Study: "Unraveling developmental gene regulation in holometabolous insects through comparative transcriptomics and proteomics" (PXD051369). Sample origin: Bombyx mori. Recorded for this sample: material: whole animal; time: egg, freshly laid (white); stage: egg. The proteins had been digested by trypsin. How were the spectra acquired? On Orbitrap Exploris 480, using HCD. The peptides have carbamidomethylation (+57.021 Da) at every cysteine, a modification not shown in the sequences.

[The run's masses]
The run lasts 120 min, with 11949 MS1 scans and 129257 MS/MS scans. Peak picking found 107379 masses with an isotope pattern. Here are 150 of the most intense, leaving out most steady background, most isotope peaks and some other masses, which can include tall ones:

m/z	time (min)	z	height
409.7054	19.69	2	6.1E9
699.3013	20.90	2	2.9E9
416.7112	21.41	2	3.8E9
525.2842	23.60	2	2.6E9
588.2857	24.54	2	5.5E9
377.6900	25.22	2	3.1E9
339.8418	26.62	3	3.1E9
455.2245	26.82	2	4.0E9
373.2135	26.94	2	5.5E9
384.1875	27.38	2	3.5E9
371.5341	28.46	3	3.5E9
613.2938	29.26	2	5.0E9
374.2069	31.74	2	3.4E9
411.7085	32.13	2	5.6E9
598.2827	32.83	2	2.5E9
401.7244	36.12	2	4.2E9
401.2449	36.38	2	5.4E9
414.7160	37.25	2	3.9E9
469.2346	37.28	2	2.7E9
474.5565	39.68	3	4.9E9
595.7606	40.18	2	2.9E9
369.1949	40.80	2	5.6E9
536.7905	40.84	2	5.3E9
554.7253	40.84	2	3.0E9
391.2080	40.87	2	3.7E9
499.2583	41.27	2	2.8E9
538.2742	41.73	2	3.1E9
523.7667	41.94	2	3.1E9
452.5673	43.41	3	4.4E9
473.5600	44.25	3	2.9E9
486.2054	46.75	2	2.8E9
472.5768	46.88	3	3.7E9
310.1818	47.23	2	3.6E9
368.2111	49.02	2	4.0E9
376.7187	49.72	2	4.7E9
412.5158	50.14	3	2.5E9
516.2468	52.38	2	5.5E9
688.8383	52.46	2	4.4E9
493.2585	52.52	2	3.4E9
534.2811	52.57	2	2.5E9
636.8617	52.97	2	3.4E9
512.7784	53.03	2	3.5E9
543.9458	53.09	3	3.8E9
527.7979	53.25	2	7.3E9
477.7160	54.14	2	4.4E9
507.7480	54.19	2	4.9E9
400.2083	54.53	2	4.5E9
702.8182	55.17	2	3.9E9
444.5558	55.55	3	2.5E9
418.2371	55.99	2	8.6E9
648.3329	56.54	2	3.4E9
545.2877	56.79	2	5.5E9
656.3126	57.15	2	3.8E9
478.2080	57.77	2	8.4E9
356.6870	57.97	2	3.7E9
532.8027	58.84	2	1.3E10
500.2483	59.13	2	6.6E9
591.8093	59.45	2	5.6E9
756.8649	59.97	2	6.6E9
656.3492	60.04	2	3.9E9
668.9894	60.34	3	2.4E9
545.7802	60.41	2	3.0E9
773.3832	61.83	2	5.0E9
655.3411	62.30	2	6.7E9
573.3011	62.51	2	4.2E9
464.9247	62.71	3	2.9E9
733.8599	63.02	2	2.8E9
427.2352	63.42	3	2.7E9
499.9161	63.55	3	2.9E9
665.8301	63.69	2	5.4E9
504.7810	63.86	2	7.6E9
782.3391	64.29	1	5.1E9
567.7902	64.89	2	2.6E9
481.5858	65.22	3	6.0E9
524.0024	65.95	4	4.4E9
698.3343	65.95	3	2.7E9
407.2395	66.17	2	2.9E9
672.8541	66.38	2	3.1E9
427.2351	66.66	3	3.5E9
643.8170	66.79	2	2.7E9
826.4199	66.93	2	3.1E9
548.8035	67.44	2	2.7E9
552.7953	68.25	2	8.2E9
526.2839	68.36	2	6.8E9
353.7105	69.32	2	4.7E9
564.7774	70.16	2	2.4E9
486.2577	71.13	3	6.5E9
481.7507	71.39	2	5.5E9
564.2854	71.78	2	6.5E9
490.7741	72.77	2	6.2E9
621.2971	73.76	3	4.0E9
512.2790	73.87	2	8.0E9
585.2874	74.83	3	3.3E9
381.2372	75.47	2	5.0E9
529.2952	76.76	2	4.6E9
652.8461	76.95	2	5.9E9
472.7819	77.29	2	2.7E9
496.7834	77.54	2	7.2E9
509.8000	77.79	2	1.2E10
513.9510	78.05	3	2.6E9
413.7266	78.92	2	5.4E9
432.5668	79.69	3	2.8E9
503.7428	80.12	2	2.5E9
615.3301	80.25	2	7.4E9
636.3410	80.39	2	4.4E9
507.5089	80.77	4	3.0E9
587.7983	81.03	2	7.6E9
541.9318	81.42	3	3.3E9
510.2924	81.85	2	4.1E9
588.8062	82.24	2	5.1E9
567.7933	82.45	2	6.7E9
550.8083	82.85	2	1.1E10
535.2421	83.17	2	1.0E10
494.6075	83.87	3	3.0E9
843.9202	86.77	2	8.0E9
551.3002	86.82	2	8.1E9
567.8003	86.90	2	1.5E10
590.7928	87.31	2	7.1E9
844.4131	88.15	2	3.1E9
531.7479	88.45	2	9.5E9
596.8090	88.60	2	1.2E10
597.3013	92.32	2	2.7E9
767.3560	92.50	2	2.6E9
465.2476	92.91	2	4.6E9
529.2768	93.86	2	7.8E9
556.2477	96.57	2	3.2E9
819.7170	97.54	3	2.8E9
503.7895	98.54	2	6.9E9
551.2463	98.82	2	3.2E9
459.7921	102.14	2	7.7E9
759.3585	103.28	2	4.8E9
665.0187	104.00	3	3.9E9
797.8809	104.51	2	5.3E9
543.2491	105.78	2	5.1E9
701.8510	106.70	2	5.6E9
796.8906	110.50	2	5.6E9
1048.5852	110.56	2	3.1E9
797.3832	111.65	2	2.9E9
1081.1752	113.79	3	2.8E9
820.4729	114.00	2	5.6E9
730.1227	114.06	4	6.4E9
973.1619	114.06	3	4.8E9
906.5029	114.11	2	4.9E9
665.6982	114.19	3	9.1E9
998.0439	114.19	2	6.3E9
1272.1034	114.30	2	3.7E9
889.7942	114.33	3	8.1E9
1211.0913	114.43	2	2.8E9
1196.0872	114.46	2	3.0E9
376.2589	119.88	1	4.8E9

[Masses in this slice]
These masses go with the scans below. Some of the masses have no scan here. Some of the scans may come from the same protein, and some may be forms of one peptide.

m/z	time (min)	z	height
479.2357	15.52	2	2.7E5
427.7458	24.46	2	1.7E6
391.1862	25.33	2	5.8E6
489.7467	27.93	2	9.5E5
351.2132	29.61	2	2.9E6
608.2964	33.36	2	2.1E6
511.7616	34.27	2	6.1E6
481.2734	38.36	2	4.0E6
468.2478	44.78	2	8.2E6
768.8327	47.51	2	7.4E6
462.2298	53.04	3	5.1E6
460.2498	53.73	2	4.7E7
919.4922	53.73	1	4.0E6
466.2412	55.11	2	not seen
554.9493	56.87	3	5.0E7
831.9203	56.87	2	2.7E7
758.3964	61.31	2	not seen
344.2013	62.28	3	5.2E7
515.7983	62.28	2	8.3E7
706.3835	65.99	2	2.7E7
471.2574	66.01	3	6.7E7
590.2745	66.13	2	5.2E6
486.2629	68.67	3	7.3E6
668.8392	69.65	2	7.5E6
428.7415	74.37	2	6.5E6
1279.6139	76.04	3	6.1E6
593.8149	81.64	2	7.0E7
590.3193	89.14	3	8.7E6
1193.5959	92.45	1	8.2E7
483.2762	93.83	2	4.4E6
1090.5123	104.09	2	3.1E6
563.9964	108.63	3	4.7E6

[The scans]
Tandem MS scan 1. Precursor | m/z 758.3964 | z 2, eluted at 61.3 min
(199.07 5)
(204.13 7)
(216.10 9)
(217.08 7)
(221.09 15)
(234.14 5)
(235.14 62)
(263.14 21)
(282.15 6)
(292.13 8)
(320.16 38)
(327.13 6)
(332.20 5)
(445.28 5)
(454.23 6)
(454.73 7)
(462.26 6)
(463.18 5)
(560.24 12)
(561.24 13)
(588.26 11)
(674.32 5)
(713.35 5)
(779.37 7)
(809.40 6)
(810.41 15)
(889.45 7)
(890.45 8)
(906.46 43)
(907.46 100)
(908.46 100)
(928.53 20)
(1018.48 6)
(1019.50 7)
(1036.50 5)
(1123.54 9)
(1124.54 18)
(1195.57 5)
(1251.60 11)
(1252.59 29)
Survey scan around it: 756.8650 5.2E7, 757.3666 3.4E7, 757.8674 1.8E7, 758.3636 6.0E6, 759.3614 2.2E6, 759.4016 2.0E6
Assignment: TNDKEPTWVLQGK
Match confidence: fairly confident
Runners-up: none close
Source protein: Transcriptional coactivator p15 (PC4) C-terminal domain-containing protein (A0A8R2QW73)
Fragment matches: 199.07 b2-17, 204.13 y2, 216.10 b2, 332.20 y3, 445.28 y4, 588.26 b5, 928.53 y8

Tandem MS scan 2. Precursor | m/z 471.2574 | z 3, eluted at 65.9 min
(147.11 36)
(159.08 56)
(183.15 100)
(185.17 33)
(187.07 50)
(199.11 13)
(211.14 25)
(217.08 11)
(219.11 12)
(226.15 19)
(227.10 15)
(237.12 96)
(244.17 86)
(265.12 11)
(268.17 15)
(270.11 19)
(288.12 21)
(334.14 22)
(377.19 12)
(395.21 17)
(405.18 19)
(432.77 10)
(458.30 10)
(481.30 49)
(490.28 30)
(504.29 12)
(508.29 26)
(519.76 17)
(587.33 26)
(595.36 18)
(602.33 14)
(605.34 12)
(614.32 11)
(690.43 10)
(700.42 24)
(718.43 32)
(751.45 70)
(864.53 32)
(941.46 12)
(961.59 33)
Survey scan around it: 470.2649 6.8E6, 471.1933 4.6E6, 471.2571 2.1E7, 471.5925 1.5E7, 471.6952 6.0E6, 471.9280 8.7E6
Assignment: ADTYPIGVHTLPK
Match confidence: confident
Runners-up: none close
Source protein: Adenosylhomocysteinase (100101173, Q1HPU7)
Fragment matches: 147.11 y1, 159.08 a2, 183.15 int(PI-28), 187.07 b2, 211.14 int(PI), 217.08 int(DT), 226.15 y2-18, 237.12 int(TY-28), 244.17 y2, 265.12 int(TY), 268.17 int(PIG), 270.11 b3-18, 288.12 b3, 395.21 int(GVHT), 432.77 y8(2+), 458.30 y4, 481.30 y9(2+), 504.29 int(PIGVH), 595.36 y5, 605.34 int(PIGVHT), 751.45 y7, 864.53 y8, 961.59 y9

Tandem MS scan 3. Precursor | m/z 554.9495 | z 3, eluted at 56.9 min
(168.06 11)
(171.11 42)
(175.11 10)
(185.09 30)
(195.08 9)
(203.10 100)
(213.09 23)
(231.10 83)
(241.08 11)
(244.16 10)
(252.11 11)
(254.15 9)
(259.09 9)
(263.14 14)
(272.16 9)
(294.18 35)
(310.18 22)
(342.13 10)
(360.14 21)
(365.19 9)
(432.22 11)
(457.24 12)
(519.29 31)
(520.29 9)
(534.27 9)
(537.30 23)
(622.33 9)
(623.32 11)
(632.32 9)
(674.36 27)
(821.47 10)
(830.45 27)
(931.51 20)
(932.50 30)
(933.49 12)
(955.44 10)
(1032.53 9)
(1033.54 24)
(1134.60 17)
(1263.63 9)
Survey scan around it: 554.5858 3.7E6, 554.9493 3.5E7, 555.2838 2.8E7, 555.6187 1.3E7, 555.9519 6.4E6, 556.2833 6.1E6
Assignment: GITEETTTGVHNLYK
Match confidence: confident
Runners-up: none close
Source protein: Adenosylhomocysteinase (100101173, Q1HPU7)
Fragment matches: 171.11 b2, 244.16 a3, 254.15 b3-18, 272.16 b3, 310.18 y2, 342.13 int(TEE-18), 360.14 int(TEE), 519.29 y4-18, 537.30 y4, 674.36 y5, 830.45 y7, 931.51 y8

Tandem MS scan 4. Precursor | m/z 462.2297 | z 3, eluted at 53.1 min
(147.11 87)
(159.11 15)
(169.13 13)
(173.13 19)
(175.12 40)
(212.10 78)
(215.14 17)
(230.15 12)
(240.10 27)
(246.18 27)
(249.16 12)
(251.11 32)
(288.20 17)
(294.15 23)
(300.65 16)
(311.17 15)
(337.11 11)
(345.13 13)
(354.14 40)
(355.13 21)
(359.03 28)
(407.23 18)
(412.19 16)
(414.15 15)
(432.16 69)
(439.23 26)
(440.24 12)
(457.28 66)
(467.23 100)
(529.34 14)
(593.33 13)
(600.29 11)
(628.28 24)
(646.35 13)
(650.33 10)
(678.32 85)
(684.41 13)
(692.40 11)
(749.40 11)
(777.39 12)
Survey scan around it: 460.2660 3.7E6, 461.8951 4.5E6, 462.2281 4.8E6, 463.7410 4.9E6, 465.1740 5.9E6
Assignment: no confident match

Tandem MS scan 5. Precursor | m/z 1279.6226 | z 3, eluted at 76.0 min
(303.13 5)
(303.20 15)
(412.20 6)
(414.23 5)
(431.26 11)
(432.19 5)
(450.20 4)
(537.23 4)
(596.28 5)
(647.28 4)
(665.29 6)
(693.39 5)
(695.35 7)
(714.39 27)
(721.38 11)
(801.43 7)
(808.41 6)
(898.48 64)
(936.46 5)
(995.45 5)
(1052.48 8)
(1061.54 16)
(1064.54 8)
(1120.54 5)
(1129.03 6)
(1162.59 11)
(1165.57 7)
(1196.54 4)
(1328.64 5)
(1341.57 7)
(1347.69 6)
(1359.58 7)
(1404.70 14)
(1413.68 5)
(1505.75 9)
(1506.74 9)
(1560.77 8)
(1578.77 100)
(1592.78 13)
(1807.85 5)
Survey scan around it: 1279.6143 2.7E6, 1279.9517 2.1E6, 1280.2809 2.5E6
Assignment: unidentified

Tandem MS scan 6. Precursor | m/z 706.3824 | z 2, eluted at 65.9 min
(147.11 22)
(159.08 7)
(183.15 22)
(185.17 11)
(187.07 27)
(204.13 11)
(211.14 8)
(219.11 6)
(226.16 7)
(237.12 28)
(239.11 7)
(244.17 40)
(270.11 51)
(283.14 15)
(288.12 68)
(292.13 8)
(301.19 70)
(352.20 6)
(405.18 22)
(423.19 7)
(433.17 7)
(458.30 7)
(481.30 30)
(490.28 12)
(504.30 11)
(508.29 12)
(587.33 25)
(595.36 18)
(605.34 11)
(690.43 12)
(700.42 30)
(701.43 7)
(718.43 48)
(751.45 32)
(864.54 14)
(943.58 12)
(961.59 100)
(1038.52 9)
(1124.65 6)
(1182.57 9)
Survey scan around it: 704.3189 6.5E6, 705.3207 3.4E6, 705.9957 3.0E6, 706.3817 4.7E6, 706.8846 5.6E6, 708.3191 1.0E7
Same neutral mass as scan 2, in a different charge state and at about the same time. Shared peaks include scan 2's y1, y2, y4, y5, y7, y8, y9 and y9(2+).
Assignment: ADTYPIGVHTLPK
Match confidence: confident
Runners-up: none close
Source protein: Adenosylhomocysteinase (100101173, Q1HPU7)
Fragment matches: 147.11 y1, 159.08 a2, 183.15 int(PI-28), 187.07 b2, 211.14 int(PI), 226.16 y2-18, 239.11 int(HT), 244.17 y2, 270.11 b3-18, 288.12 b3, 352.20 int(HTL), 433.17 b4-18, 458.30 y4, 481.30 y9(2+), 504.30 int(PIGVH), 595.36 y5, 605.34 int(PIGVHT), 751.45 y7, 864.54 y8, 943.58 y9-18, 961.59 y9, 1124.65 y10

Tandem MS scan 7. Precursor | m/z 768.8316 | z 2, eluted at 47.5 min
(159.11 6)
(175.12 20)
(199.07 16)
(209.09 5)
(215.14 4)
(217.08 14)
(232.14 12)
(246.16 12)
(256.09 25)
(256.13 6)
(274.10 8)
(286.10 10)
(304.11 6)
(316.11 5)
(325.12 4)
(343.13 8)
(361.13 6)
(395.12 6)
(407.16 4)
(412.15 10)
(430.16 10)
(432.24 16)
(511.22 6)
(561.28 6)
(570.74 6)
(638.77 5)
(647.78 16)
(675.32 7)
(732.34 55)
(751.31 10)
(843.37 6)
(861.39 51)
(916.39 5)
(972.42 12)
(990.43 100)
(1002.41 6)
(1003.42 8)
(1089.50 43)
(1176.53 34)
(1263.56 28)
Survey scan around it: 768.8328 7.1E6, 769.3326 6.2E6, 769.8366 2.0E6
Assignment: GSESSVEEGNEWAR
Match confidence: confident
Runners-up: none close
Source protein: Clathrin light chain (A0A8R1WHL9)
Fragment matches: 175.12 y1, 199.07 int(SE-18), 217.08 int(SE), 246.16 y2, 256.09 b3-18, 274.10 b3, 286.10 int(SES-18), 304.11 int(SES), 316.11 int(EEG), 343.13 b4-18, 361.13 b4, 430.16 b5-18, 432.24 y3, 561.28 y4, 675.32 y5, 732.34 y6, 843.37 y7-18, 861.39 y7, 972.42 y8-18, 990.43 y8, 1089.50 y9, 1176.53 y10, 1263.56 y11

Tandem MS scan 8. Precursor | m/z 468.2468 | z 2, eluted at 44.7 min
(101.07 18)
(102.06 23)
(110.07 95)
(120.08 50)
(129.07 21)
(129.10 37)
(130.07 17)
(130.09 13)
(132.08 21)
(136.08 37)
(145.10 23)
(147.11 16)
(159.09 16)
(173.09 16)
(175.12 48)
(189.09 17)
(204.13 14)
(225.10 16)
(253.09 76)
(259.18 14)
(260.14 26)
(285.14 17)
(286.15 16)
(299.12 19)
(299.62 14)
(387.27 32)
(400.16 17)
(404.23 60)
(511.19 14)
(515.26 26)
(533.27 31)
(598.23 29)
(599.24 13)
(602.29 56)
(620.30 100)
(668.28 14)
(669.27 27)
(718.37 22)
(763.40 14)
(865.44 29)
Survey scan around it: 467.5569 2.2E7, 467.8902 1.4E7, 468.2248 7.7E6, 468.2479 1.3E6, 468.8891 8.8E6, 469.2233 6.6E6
Assignment: ATDIM[Oxidation]IAGK
Match confidence: fairly confident
Runners-up: none close
Source protein: Adenosylhomocysteinase (100101173, Q1HPU7)
Fragment matches: 129.10 y1-18, 130.09 y1-17, 145.10 a2, 147.11 y1, 173.09 b2, 204.13 y2, 763.40 y7

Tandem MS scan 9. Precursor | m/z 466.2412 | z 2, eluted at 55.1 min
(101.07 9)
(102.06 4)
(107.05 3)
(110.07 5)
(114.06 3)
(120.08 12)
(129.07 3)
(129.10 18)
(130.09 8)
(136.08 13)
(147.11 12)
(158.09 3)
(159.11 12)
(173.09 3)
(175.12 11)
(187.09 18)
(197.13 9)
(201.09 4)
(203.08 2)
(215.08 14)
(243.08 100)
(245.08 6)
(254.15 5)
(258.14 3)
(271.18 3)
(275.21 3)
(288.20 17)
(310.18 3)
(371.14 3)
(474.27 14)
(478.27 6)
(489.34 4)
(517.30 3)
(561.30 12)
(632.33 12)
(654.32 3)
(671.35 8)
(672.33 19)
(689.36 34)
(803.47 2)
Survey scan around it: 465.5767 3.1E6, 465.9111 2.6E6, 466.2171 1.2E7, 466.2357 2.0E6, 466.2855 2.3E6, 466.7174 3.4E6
Assignment: [Acetyl]-ASVDELQK
Match confidence: fairly confident
Runners-up: none close
Source protein: Ubiquitin-like modifier-activating enzyme 5 (B9VJ80)
Fragment matches: 101.07 immonium Q, 102.06 immonium E, 114.06 b1, 129.10 y1-18, 130.09 y1-17, 147.11 y1, 173.09 a2, 201.09 b2, 258.14 y2-17, 517.30 y4, 632.33 y5

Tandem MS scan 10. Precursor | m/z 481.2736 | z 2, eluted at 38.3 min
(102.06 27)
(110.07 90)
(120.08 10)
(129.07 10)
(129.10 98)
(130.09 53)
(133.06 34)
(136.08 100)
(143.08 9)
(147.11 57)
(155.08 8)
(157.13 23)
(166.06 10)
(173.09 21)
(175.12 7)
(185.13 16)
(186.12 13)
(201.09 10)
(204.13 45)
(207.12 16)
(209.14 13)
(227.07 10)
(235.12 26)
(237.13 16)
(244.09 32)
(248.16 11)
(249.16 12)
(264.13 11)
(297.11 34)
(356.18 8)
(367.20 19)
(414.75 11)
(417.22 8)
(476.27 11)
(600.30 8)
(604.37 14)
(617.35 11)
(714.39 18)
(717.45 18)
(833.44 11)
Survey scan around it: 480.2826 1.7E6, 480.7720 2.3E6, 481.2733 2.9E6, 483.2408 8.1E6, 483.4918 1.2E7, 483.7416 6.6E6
Assignment: DQLKDLTK isolated at M+1
Match confidence: fairly confident
Runners-up: none close
Fragment matches: 129.10 y1-18, 130.09 y1-17, 147.11 y1, 227.07 b2-17, 244.09 b2, 248.16 y2, 414.75 y7-17(2+), 476.27 y4, 600.30 b5, 604.37 y5, 717.45 y6

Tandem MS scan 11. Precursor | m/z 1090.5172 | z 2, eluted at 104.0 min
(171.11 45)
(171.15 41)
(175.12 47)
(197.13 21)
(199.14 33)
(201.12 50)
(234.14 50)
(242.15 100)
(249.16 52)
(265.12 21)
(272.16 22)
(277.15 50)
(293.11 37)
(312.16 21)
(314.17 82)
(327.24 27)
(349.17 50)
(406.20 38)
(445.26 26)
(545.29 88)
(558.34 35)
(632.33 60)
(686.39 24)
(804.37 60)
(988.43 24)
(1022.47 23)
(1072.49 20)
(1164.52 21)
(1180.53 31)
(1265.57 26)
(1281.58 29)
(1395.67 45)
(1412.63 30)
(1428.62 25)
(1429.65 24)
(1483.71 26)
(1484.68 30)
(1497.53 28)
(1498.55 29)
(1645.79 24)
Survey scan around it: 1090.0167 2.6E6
Assignment: EYEIYSPDTQEIYIFNR
Match confidence: doubtful
Runners-up: LSMIDLAGSERASATGCVGER (doubtful)
Another sequence also explains some of the peaks.
Source protein: Tenascin-like protein (A0A8R2R139), if the peptide is right
Fragment matches (top candidate): 175.12 y1, 265.12 a2, 293.11 b2, 1395.67 y11, 1645.79 y13

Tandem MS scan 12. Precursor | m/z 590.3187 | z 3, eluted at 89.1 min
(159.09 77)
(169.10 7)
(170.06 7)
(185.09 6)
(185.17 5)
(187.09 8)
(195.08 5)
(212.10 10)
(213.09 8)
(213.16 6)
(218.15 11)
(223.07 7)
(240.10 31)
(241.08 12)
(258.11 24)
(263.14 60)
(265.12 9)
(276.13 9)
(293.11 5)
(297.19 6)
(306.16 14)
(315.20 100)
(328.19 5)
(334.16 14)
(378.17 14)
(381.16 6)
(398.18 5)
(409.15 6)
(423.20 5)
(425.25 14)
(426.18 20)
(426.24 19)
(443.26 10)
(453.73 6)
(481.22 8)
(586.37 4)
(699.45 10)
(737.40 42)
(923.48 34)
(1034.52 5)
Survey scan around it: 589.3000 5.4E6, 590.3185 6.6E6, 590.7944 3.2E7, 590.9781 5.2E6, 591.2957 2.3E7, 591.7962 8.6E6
Assignment: YELENGNHIIVLAAGR
Match confidence: tentative
Runners-up: none close
Source protein: Adenosylhomocysteinase (100101173, Q1HPU7), if the peptide is right
Fragment matches: 265.12 a2, 293.11 b2, 586.37 y6, 699.45 y7
Probable second peptide in the scan: EQWFFQPAK/2 at m/z 590.79, with 218.15 y2, 258.11 b2, 315.20 y3, 443.26 y4, 737.40 y6, 923.48 y7

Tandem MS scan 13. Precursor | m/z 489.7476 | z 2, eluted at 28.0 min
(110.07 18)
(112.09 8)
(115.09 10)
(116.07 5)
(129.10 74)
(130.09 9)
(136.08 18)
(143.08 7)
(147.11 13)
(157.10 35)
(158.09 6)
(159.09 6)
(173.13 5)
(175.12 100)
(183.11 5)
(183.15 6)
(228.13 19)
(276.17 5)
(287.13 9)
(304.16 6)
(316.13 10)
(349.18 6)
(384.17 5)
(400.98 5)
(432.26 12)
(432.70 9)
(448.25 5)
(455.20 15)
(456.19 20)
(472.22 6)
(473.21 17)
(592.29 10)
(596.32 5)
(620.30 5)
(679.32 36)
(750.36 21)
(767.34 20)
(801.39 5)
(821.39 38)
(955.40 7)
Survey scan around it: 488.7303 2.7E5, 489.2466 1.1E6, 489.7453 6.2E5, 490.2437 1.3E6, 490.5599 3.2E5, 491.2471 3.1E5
Assignment: GVAASCGVTR isolated at M+1
Match confidence: confident
Runners-up: none close
Source protein: SUI1 domain-containing protein (A0A8R1WI95)
Fragment matches: 112.09 immonium R-17, 115.09 int(AA-28), 129.10 a2, 143.08 int(AA), 157.10 b2, 158.09 y1-17, 175.12 y1, 228.13 b3, 276.17 y2, 432.26 y4, 592.29 y5, 679.32 y6, 750.36 y7, 821.39 y8

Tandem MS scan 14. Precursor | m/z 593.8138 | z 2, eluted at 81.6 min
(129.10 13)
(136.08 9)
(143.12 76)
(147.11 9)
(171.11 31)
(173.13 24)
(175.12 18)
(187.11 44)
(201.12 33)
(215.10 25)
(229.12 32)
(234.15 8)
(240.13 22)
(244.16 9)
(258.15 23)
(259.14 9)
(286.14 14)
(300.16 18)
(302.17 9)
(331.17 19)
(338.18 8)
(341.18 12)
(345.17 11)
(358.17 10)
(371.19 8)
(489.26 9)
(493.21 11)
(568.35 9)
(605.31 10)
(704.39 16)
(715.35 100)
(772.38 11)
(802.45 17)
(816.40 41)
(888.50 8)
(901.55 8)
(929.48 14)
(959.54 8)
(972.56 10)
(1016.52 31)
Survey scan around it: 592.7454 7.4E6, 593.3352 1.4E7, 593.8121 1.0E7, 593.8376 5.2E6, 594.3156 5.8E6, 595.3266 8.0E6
Assignment: GISLTPEQWR
Match confidence: confident
Runners-up: none close
Source protein: Transcriptional coactivator p15 (PC4) C-terminal domain-containing protein (A0A8R2QW73)
Fragment matches: 143.12 a2, 171.11 b2, 173.13 int(IS-28), 175.12 y1, 201.12 int(IS), 240.13 b3-18, 258.15 b3, 302.17 int(SLT), 489.26 y3, 715.35 y5, 816.40 y6, 929.48 y7, 1016.52 y8

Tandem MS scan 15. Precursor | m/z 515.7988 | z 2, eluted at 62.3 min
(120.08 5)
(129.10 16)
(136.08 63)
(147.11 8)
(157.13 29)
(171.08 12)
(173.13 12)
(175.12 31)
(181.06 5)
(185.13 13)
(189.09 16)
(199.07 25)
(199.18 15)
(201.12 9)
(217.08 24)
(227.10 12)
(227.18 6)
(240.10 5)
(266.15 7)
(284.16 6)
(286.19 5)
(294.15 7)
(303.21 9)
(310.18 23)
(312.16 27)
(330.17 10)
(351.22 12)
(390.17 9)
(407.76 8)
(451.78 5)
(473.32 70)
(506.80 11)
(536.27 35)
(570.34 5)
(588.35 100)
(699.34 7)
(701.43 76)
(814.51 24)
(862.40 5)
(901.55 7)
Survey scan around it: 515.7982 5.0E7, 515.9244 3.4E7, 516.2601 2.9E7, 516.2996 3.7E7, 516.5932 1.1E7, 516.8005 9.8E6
Assignment: ESLLDGIKR
Match confidence: confident
Runners-up: none close
Source protein: Adenosylhomocysteinase (100101173, Q1HPU7)
Fragment matches: 173.13 int(SL-28), 175.12 y1, 189.09 a2, 199.07 b2-18, 199.18 int(LL-28), 201.12 int(SL), 217.08 b2, 227.18 int(LL), 286.19 y2-17, 303.21 y2, 312.16 b3-18, 330.17 b3, 351.22 y6(2+), 407.76 y7(2+), 473.32 y4, 506.80 precursor-18(2+), 570.34 y5-18, 588.35 y5, 701.43 y6, 814.51 y7, 901.55 y8

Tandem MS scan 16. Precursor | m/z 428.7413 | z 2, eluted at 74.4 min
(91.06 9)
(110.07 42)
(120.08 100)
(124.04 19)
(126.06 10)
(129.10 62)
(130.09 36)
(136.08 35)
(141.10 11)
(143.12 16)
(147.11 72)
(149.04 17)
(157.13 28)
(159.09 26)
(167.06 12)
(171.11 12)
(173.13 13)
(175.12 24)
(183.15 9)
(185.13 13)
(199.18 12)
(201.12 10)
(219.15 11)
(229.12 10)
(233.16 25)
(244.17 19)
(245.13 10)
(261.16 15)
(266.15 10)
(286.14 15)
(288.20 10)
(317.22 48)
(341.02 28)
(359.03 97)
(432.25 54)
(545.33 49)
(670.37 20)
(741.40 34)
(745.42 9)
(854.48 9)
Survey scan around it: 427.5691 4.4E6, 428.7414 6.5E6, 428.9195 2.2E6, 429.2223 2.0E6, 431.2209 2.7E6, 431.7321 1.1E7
Assignment: ES[Dehydrated]LLDGIK
Match confidence: tentative
Runners-up: E[Dehydrated]SLLDGIK (doubtful)
Same sequence; the site is what is uncertain.
Source protein: Adenosylhomocysteinase (100101173, Q1HPU7)
Fragment matches (top candidate): 129.10 y1-18, 130.09 y1-17, 147.11 y1, 286.14 int(LDG), 317.22 y3, 432.25 y4, 545.33 y5

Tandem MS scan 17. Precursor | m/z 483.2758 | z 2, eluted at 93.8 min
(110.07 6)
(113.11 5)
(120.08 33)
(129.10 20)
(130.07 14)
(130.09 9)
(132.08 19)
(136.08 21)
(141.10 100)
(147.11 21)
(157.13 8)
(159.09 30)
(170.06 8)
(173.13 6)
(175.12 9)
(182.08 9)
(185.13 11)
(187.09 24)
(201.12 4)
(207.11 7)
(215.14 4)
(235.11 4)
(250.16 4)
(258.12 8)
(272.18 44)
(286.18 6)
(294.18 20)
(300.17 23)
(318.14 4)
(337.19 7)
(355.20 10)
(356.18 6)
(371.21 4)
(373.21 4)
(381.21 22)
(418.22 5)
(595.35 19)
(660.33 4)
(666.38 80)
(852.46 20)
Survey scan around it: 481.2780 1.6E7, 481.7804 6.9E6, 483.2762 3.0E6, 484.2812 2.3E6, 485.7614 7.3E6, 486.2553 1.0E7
Assignment: LWAITSFK
Match confidence: confident
Runners-up: none close
Source protein: Vacuolar protein sorting-associated protein 11 homolog (A0A8R2M667)
Fragment matches: 120.08 immonium F, 129.10 y1-18, 130.09 y1-17, 147.11 y1, 157.13 int(AI-28), 159.09 immonium W, 185.13 int(AI), 207.11 int(SF-28), 215.14 int(IT), 235.11 int(SF), 258.12 int(WA), 272.18 a2, 286.18 int(AIT), 294.18 y2, 300.17 b2, 371.21 b3, 373.21 int(AITS), 381.21 y3, 418.22 y7-17(2+), 595.35 y5, 666.38 y6, 852.46 y7

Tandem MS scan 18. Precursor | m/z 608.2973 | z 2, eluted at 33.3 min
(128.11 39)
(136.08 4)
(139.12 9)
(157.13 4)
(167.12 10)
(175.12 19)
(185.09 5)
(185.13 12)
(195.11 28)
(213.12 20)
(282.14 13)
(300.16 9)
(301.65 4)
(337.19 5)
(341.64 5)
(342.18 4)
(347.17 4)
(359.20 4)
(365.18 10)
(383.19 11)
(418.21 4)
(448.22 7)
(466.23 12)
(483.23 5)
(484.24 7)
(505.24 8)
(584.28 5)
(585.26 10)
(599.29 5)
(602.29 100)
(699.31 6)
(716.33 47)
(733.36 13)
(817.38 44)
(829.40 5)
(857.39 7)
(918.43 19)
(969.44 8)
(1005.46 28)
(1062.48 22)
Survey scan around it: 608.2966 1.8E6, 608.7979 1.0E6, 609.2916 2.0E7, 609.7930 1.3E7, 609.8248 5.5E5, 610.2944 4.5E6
Assignment: [Gln->pyro-Glu]-QAGSRPNYPSR
Match confidence: fairly confident
Runners-up: none close
Source protein: Clathrin light chain (A0A8R1WHL9)
Fragment matches: 136.08 immonium Y, 175.12 y1, 342.18 y3-17, 359.20 y3, 483.23 b5, 505.24 y4-17, 599.29 precursor-18(2+), 716.33 y6-17, 733.36 y6, 829.40 a8, 857.39 b8

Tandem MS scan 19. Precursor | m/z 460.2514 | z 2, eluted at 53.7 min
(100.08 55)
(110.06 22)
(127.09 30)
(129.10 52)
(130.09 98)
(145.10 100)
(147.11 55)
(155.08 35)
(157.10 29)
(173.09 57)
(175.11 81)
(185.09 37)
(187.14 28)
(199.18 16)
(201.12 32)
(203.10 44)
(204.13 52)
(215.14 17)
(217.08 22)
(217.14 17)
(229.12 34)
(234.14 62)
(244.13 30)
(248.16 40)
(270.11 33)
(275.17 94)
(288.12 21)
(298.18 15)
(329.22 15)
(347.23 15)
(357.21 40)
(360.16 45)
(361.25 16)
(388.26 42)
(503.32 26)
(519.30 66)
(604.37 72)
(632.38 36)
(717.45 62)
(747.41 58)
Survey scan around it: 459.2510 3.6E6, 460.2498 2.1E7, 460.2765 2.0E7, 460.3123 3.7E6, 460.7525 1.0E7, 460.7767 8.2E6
Compared with scan 8, the neutral mass is about 15.99 Da lighter. Recurring here: scan 8's b2, y1 and y2. Shifted by that mass: that scan's y7 to 747.41.
Assignment: ATDIMIAGK
Match confidence: confident
Runners-up: none close
Source protein: Adenosylhomocysteinase (100101173, Q1HPU7)
Fragment matches: 129.10 y1-18, 130.09 y1-17, 145.10 a2, 147.11 y1, 155.08 b2-18, 173.09 b2, 201.12 int(DI-28), 204.13 y2, 217.08 int(TD), 229.12 int(DI), 270.11 b3-18, 275.17 y3, 288.12 b3, 360.16 int(DIM), 388.26 y4, 519.30 y5, 632.38 y6, 747.41 y7

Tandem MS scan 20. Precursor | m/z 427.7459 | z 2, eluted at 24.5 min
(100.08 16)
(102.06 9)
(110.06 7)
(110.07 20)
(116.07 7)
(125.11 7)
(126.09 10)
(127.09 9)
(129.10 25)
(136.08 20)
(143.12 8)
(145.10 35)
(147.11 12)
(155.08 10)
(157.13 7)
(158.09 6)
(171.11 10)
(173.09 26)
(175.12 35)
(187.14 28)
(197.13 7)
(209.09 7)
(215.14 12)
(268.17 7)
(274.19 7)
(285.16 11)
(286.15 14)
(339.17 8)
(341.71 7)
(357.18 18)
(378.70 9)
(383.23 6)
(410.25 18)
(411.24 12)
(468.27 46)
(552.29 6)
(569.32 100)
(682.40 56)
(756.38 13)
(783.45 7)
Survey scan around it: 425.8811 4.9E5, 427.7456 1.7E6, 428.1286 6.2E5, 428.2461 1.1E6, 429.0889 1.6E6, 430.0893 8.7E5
Assignment: ATLTGHVR
Match confidence: confident
Runners-up: none close
Source protein: SUI1 domain-containing protein (A0A8R1WI95)
Fragment matches: 110.07 immonium H, 145.10 a2, 155.08 b2-18, 158.09 y1-17, 173.09 b2, 175.12 y1, 187.14 int(TL-28), 197.13 int(TL-18), 215.14 int(TL), 268.17 b3-18, 274.19 y2, 285.16 y5(2+), 341.71 y6(2+), 383.23 y7-18(2+), 411.24 y3, 468.27 y4, 552.29 y5-17, 569.32 y5, 682.40 y6, 783.45 y7

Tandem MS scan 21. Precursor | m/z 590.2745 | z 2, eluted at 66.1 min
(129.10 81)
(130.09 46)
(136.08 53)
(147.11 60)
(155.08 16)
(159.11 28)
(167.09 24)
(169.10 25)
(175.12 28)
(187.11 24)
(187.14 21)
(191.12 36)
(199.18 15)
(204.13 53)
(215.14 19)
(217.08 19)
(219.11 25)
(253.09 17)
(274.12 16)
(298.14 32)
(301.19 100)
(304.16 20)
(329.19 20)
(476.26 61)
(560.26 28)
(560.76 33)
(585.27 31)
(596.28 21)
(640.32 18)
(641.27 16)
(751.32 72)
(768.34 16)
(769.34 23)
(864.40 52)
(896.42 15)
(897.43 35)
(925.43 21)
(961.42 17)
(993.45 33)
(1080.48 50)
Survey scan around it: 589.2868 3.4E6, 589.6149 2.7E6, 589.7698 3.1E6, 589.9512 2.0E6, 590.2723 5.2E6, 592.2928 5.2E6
Assignment: VSELCDFGPR
Match confidence: confident
Runners-up: none close
Source protein: Clathrin light chain (A0A8R1WHL9)
Fragment matches: 159.11 a2, 169.10 b2-18, 175.12 y1, 187.11 b2, 298.14 b3-18, 329.19 y3, 476.26 y4, 751.32 y6, 864.40 y7, 993.45 y8, 1080.48 y9

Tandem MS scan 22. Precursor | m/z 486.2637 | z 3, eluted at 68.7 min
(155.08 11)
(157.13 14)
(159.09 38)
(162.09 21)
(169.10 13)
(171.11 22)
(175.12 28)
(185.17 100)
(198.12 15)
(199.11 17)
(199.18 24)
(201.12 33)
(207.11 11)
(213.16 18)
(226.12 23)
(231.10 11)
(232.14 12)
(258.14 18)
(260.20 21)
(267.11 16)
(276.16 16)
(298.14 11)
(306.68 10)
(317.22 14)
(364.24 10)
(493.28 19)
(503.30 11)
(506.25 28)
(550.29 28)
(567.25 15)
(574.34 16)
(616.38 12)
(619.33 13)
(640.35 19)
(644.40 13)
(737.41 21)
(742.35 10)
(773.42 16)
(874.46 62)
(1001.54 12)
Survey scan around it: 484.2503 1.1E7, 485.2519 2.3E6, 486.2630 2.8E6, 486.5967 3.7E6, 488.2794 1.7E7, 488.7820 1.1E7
Assignment: IIHEFPTITEEK
Match confidence: confident
Runners-up: none close
Source protein: SUI1 domain-containing protein (A0A8R1WI95)
Fragment matches: 199.18 a2, 258.14 y2-18, 276.16 y2, 364.24 b3, 493.28 b4, 506.25 y4, 619.33 y5, 640.35 b5, 737.41 b6

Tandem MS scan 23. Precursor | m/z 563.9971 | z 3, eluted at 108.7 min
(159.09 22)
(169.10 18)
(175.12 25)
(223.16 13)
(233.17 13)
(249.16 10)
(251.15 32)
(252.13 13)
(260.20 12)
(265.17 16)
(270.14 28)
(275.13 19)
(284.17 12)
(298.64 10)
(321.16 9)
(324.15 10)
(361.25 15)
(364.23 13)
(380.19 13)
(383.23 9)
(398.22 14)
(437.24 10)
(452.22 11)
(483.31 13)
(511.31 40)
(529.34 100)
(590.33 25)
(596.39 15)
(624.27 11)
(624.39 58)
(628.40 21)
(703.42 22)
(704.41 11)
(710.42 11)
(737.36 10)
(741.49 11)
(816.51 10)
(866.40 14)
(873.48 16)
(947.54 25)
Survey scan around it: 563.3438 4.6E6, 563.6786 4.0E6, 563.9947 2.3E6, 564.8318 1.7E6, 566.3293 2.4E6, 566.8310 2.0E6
Assignment: HLEPLIIYLEALHK isolated at M+1
Match confidence: confident
Runners-up: none close
Source protein: Vacuolar protein sorting-associated protein 11 homolog (A0A8R2M667)
Fragment matches: 223.16 a2, 251.15 b2, 284.17 y2, 380.19 b3, 437.24 y7(2+), 590.33 b5, 703.42 b6, 710.42 y6, 816.51 b7, 873.48 y7

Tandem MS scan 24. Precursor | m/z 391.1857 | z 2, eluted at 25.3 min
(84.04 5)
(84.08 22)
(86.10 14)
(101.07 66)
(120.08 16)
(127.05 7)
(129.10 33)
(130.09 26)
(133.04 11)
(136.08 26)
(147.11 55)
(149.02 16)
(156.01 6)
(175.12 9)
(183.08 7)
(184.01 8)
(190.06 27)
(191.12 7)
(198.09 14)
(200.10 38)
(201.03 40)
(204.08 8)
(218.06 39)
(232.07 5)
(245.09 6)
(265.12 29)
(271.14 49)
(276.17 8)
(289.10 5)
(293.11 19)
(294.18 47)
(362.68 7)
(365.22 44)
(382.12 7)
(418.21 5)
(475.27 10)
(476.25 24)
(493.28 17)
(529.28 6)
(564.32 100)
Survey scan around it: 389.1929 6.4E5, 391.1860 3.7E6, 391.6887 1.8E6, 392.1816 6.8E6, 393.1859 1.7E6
Assignment: GCAQAFK
Match confidence: confident
Runners-up: none close
Source protein: Adenosylhomocysteinase (100101173, Q1HPU7)
Fragment matches: 84.04 immonium Q-17, 84.08 immonium K-17, 101.07 immonium Q, 120.08 immonium F, 129.10 y1-18, 130.09 y1-17, 133.04 immonium C(cam), 147.11 y1, 190.06 a2, 200.10 int(AQ), 204.08 int(CA-28), 218.06 b2, 232.07 int(CA), 271.14 int(AQA), 276.17 y2-18, 289.10 b3, 294.18 y2, 362.68 y6(2+), 365.22 y3, 418.21 int(AQAF), 475.27 y4-18, 476.25 y4-17, 493.28 y4, 564.32 y5

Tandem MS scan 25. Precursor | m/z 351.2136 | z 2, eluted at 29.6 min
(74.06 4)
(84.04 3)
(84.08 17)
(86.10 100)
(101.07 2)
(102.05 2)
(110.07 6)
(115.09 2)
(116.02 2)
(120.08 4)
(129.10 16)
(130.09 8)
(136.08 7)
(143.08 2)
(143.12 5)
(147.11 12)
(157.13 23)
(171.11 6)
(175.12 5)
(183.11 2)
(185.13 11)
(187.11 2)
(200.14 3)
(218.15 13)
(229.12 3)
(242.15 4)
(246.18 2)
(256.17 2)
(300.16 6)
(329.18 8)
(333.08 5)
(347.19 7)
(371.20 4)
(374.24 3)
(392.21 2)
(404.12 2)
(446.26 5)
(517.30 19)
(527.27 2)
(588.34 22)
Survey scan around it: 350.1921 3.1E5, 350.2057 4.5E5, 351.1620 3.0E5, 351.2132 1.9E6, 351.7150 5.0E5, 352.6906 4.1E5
Assignment: LAAVEAK
Match confidence: fairly confident
Runners-up: none close
Source protein: Ubiquitin-like modifier-activating enzyme 5 (B9VJ80)
Fragment matches: 84.04 immonium E-18, 84.08 immonium K-17, 86.10 immonium L/I, 102.05 immonium E, 115.09 int(AA-28), 129.10 y1-18, 130.09 y1-17, 143.08 int(AA), 143.12 int(AV-28), 147.11 y1, 157.13 a2, 171.11 int(AV), 185.13 b2, 200.14 y2-18, 218.15 y2, 229.12 int(VE), 242.15 int(AAV), 256.17 b3, 300.16 int(AVE), 329.18 y3-18, 347.19 y3, 371.20 int(AAVE), 446.26 y4, 517.30 y5, 588.34 y6

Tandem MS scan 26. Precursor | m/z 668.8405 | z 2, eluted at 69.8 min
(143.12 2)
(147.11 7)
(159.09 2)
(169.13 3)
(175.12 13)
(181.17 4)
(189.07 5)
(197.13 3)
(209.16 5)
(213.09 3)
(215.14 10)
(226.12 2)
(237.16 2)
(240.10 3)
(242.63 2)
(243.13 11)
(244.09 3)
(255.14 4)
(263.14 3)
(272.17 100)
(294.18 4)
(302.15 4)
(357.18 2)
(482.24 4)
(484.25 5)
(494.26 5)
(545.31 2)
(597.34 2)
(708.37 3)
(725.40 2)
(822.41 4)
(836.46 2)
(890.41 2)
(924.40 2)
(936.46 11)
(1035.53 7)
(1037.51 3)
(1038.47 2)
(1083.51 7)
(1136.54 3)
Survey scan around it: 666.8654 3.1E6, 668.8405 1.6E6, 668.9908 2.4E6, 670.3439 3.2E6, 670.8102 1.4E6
Assignment: MGIVNNYEQIR
Match confidence: confident
Runners-up: none close
Source protein: Ubiquitin-like modifier-activating enzyme 5 (B9VJ80)
Fragment matches: 175.12 y1, 189.07 b2, 302.15 b3, 545.31 y4, 708.37 y5, 822.41 y6, 936.46 y7, 1035.53 y8
Probable second peptide in the scan: LENPQHGNFNEQLPDPR/3 at m/z 668.99, with 243.13 b2, 272.17 y2, 357.18 b3, 484.25 y4, 597.34 y5, 725.40 y6

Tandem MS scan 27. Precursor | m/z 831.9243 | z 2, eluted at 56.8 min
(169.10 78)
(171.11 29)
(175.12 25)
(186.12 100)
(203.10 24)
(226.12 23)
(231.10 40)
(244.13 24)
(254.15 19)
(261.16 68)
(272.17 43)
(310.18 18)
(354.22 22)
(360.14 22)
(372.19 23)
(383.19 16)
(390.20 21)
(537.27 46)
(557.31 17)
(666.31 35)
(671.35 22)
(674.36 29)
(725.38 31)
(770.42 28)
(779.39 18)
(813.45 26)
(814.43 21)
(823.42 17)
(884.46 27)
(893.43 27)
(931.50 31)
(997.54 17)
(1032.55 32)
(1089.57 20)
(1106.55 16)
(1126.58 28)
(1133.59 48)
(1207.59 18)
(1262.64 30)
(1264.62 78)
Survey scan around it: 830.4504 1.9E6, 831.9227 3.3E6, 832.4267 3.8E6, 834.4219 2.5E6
Same neutral mass as scan 3, in a different charge state and at about the same time. Recurring here: scan 3's b2, y2, y5 and y8.
Assignment: GITEETTTGVHNLYK
Match confidence: confident
Runners-up: none close
Source protein: Adenosylhomocysteinase (100101173, Q1HPU7)
Fragment matches: 171.11 b2, 254.15 b3-18, 310.18 y2, 360.14 int(TEE), 383.19 b4-18, 674.36 y5, 931.50 y8, 1032.55 y9, 1133.59 y10, 1262.64 y11

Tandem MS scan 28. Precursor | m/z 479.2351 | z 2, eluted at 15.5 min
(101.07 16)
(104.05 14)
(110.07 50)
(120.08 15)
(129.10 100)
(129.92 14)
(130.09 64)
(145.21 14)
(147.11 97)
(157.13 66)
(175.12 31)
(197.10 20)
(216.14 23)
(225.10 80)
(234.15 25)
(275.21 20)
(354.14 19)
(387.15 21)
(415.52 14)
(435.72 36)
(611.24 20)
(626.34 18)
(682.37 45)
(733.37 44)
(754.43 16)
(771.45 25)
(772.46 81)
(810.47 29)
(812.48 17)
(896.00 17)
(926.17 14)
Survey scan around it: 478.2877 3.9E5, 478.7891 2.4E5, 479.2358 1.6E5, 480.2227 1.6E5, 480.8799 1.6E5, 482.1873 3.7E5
Assignment: SHEEQISK
Match confidence: confident
Runners-up: none close
Source protein: Clathrin light chain (A0A8R1WHL9)
Fragment matches: 101.07 immonium Q, 110.07 immonium H, 129.10 y1-18, 130.09 y1-17, 147.11 y1, 197.10 a2, 216.14 y2-18, 225.10 b2, 234.15 y2, 354.14 b3, 387.15 int(EEQ), 435.72 y7(2+), 611.24 b5, 733.37 y6

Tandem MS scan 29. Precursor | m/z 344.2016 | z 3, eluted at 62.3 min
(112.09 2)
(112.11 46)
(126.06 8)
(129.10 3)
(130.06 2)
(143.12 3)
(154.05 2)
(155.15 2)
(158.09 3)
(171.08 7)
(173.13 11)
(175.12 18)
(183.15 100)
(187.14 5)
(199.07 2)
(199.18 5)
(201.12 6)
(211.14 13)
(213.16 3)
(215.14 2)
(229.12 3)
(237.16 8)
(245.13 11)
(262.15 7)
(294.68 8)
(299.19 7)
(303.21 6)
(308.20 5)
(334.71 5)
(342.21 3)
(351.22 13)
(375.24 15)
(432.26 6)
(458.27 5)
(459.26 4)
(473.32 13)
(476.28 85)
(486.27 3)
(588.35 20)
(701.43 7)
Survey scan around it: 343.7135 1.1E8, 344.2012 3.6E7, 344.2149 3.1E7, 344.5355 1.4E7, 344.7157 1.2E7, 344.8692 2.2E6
Same neutral mass as scan 15, at another charge and at about the same time. The peaks in common include scan 15's y1, y2, y4, y5, y6 and y6(2+).
Assignment: ESLLDGIKR
Match confidence: confident
Runners-up: none close
Source protein: Adenosylhomocysteinase (100101173, Q1HPU7)
Fragment matches: 112.09 immonium R-17, 158.09 y1-17, 175.12 y1, 199.07 b2-18, 237.16 y4(2+), 294.68 y5(2+), 303.21 y2, 342.21 y6-18(2+), 351.22 y6(2+), 473.32 y4, 588.35 y5, 701.43 y6

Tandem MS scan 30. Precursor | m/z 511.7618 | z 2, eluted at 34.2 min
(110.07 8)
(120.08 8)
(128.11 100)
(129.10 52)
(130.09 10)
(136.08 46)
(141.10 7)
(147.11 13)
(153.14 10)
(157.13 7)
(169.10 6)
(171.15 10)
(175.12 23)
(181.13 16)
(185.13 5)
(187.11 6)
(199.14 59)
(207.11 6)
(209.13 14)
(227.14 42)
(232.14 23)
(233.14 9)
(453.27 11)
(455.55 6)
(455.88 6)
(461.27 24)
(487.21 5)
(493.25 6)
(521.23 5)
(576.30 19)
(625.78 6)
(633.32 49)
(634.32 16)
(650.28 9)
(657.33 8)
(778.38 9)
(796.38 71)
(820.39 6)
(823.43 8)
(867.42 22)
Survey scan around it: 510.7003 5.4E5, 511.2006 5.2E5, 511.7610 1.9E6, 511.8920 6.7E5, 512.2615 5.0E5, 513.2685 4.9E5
Assignment: unknown

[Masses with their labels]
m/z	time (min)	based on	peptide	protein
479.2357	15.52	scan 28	SHEEQISK	Clathrin light chain (A0A8R1WHL9)
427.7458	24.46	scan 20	ATLTGHVR	SUI1 domain-containing protein (A0A8R1WI95)
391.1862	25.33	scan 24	GCAQAFK	Adenosylhomocysteinase (Q1HPU7)
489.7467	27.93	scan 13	GVAASCGVTR isolated at M+1	SUI1 domain-containing protein (A0A8R1WI95)
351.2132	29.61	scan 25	LAAVEAK	Ubiquitin-like modifier-activating enzyme 5 (B9VJ80)
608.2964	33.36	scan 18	[Gln->pyro-Glu]-QAGSRPNYPSR	Clathrin light chain (A0A8R1WHL9)
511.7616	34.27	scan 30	no label	-
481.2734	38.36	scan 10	DQLKDLTK isolated at M+1	-
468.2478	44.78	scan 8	ATDIM[Oxidation]IAGK	Adenosylhomocysteinase (Q1HPU7)
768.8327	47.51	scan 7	GSESSVEEGNEWAR	Clathrin light chain (A0A8R1WHL9)
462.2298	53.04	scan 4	no label	-
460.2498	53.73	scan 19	ATDIMIAGK	Adenosylhomocysteinase (Q1HPU7)
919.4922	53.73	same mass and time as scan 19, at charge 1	ATDIMIAGK	Adenosylhomocysteinase (Q1HPU7)
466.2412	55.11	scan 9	[Acetyl]-ASVDELQK	Ubiquitin-like modifier-activating enzyme 5 (B9VJ80)
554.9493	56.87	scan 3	GITEETTTGVHNLYK	Adenosylhomocysteinase (Q1HPU7)
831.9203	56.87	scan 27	GITEETTTGVHNLYK	Adenosylhomocysteinase (Q1HPU7)
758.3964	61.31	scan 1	TNDKEPTWVLQGK	Transcriptional coactivator p15 (PC4) C-terminal domain-containing protein (A0A8R2QW73)
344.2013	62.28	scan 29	ESLLDGIKR	Adenosylhomocysteinase (Q1HPU7)
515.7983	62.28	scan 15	ESLLDGIKR	Adenosylhomocysteinase (Q1HPU7)
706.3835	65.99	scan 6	ADTYPIGVHTLPK	Adenosylhomocysteinase (Q1HPU7)
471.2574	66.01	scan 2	ADTYPIGVHTLPK	Adenosylhomocysteinase (Q1HPU7)
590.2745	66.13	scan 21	VSELCDFGPR	Clathrin light chain (A0A8R1WHL9)
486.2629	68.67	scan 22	IIHEFPTITEEK	SUI1 domain-containing protein (A0A8R1WI95)
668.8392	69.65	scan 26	MGIVNNYEQIR	Ubiquitin-like modifier-activating enzyme 5 (B9VJ80)
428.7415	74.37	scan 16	ES[Dehydrated]LLDGIK (site uncertain)	Adenosylhomocysteinase (Q1HPU7)
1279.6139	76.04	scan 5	no label	-
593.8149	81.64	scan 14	GISLTPEQWR	Transcriptional coactivator p15 (PC4) C-terminal domain-containing protein (A0A8R2QW73)
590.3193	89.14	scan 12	YELENGNHIIVLAAGR (uncertain)	Adenosylhomocysteinase (Q1HPU7), if the peptide is right
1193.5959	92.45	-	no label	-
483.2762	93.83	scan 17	LWAITSFK	Vacuolar protein sorting-associated protein 11 homolog (A0A8R2M667)
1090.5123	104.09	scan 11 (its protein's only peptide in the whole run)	EYEIYSPDTQEIYIFNR (only a guess)	Tenascin-like protein (A0A8R2R139), if the peptide is right (rests on one peptide)
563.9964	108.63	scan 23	HLEPLIIYLEALHK isolated at M+1	Vacuolar protein sorting-associated protein 11 homolog (A0A8R2M667)

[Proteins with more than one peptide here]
- Scans 1 and 14: 2 peptides of Transcriptional coactivator p15 (PC4) C-terminal domain-containing protein (A0A8R2QW73). These scans cover residues 43-55 and 87-96 of its 113 residues.
- Scans 2, 3, 6, 8, 15, 16, 19, 24, 27 and 29: 6 peptides of Adenosylhomocysteinase (100101173, Q1HPU7). These scans cover residues 151-165, 196-213, 226-232 and 374-386 of its 430 residues. Scan 12 may belong here too.
- Scans 7, 18, 21 and 28: 4 peptides of Clathrin light chain (A0A8R1WHL9). These scans cover residues 130-137, 156-179 and 196-206 of its 211 residues.
- Scans 9, 25 and 26: 3 peptides of Ubiquitin-like modifier-activating enzyme 5 (B9VJ80). These scans cover residues 2-9, 18-24 and 54-64 of its 393 residues.
- Scans 13, 20 and 22: 3 peptides of SUI1 domain-containing protein (A0A8R1WI95). These scans cover residues 26-37, 415-422 and 524-533 of its 578 residues.
- Scans 17 and 23: 2 peptides of Vacuolar protein sorting-associated protein 11 homolog (A0A8R2M667). These scans cover residues 57-64 and 408-421 of its 1052 residues.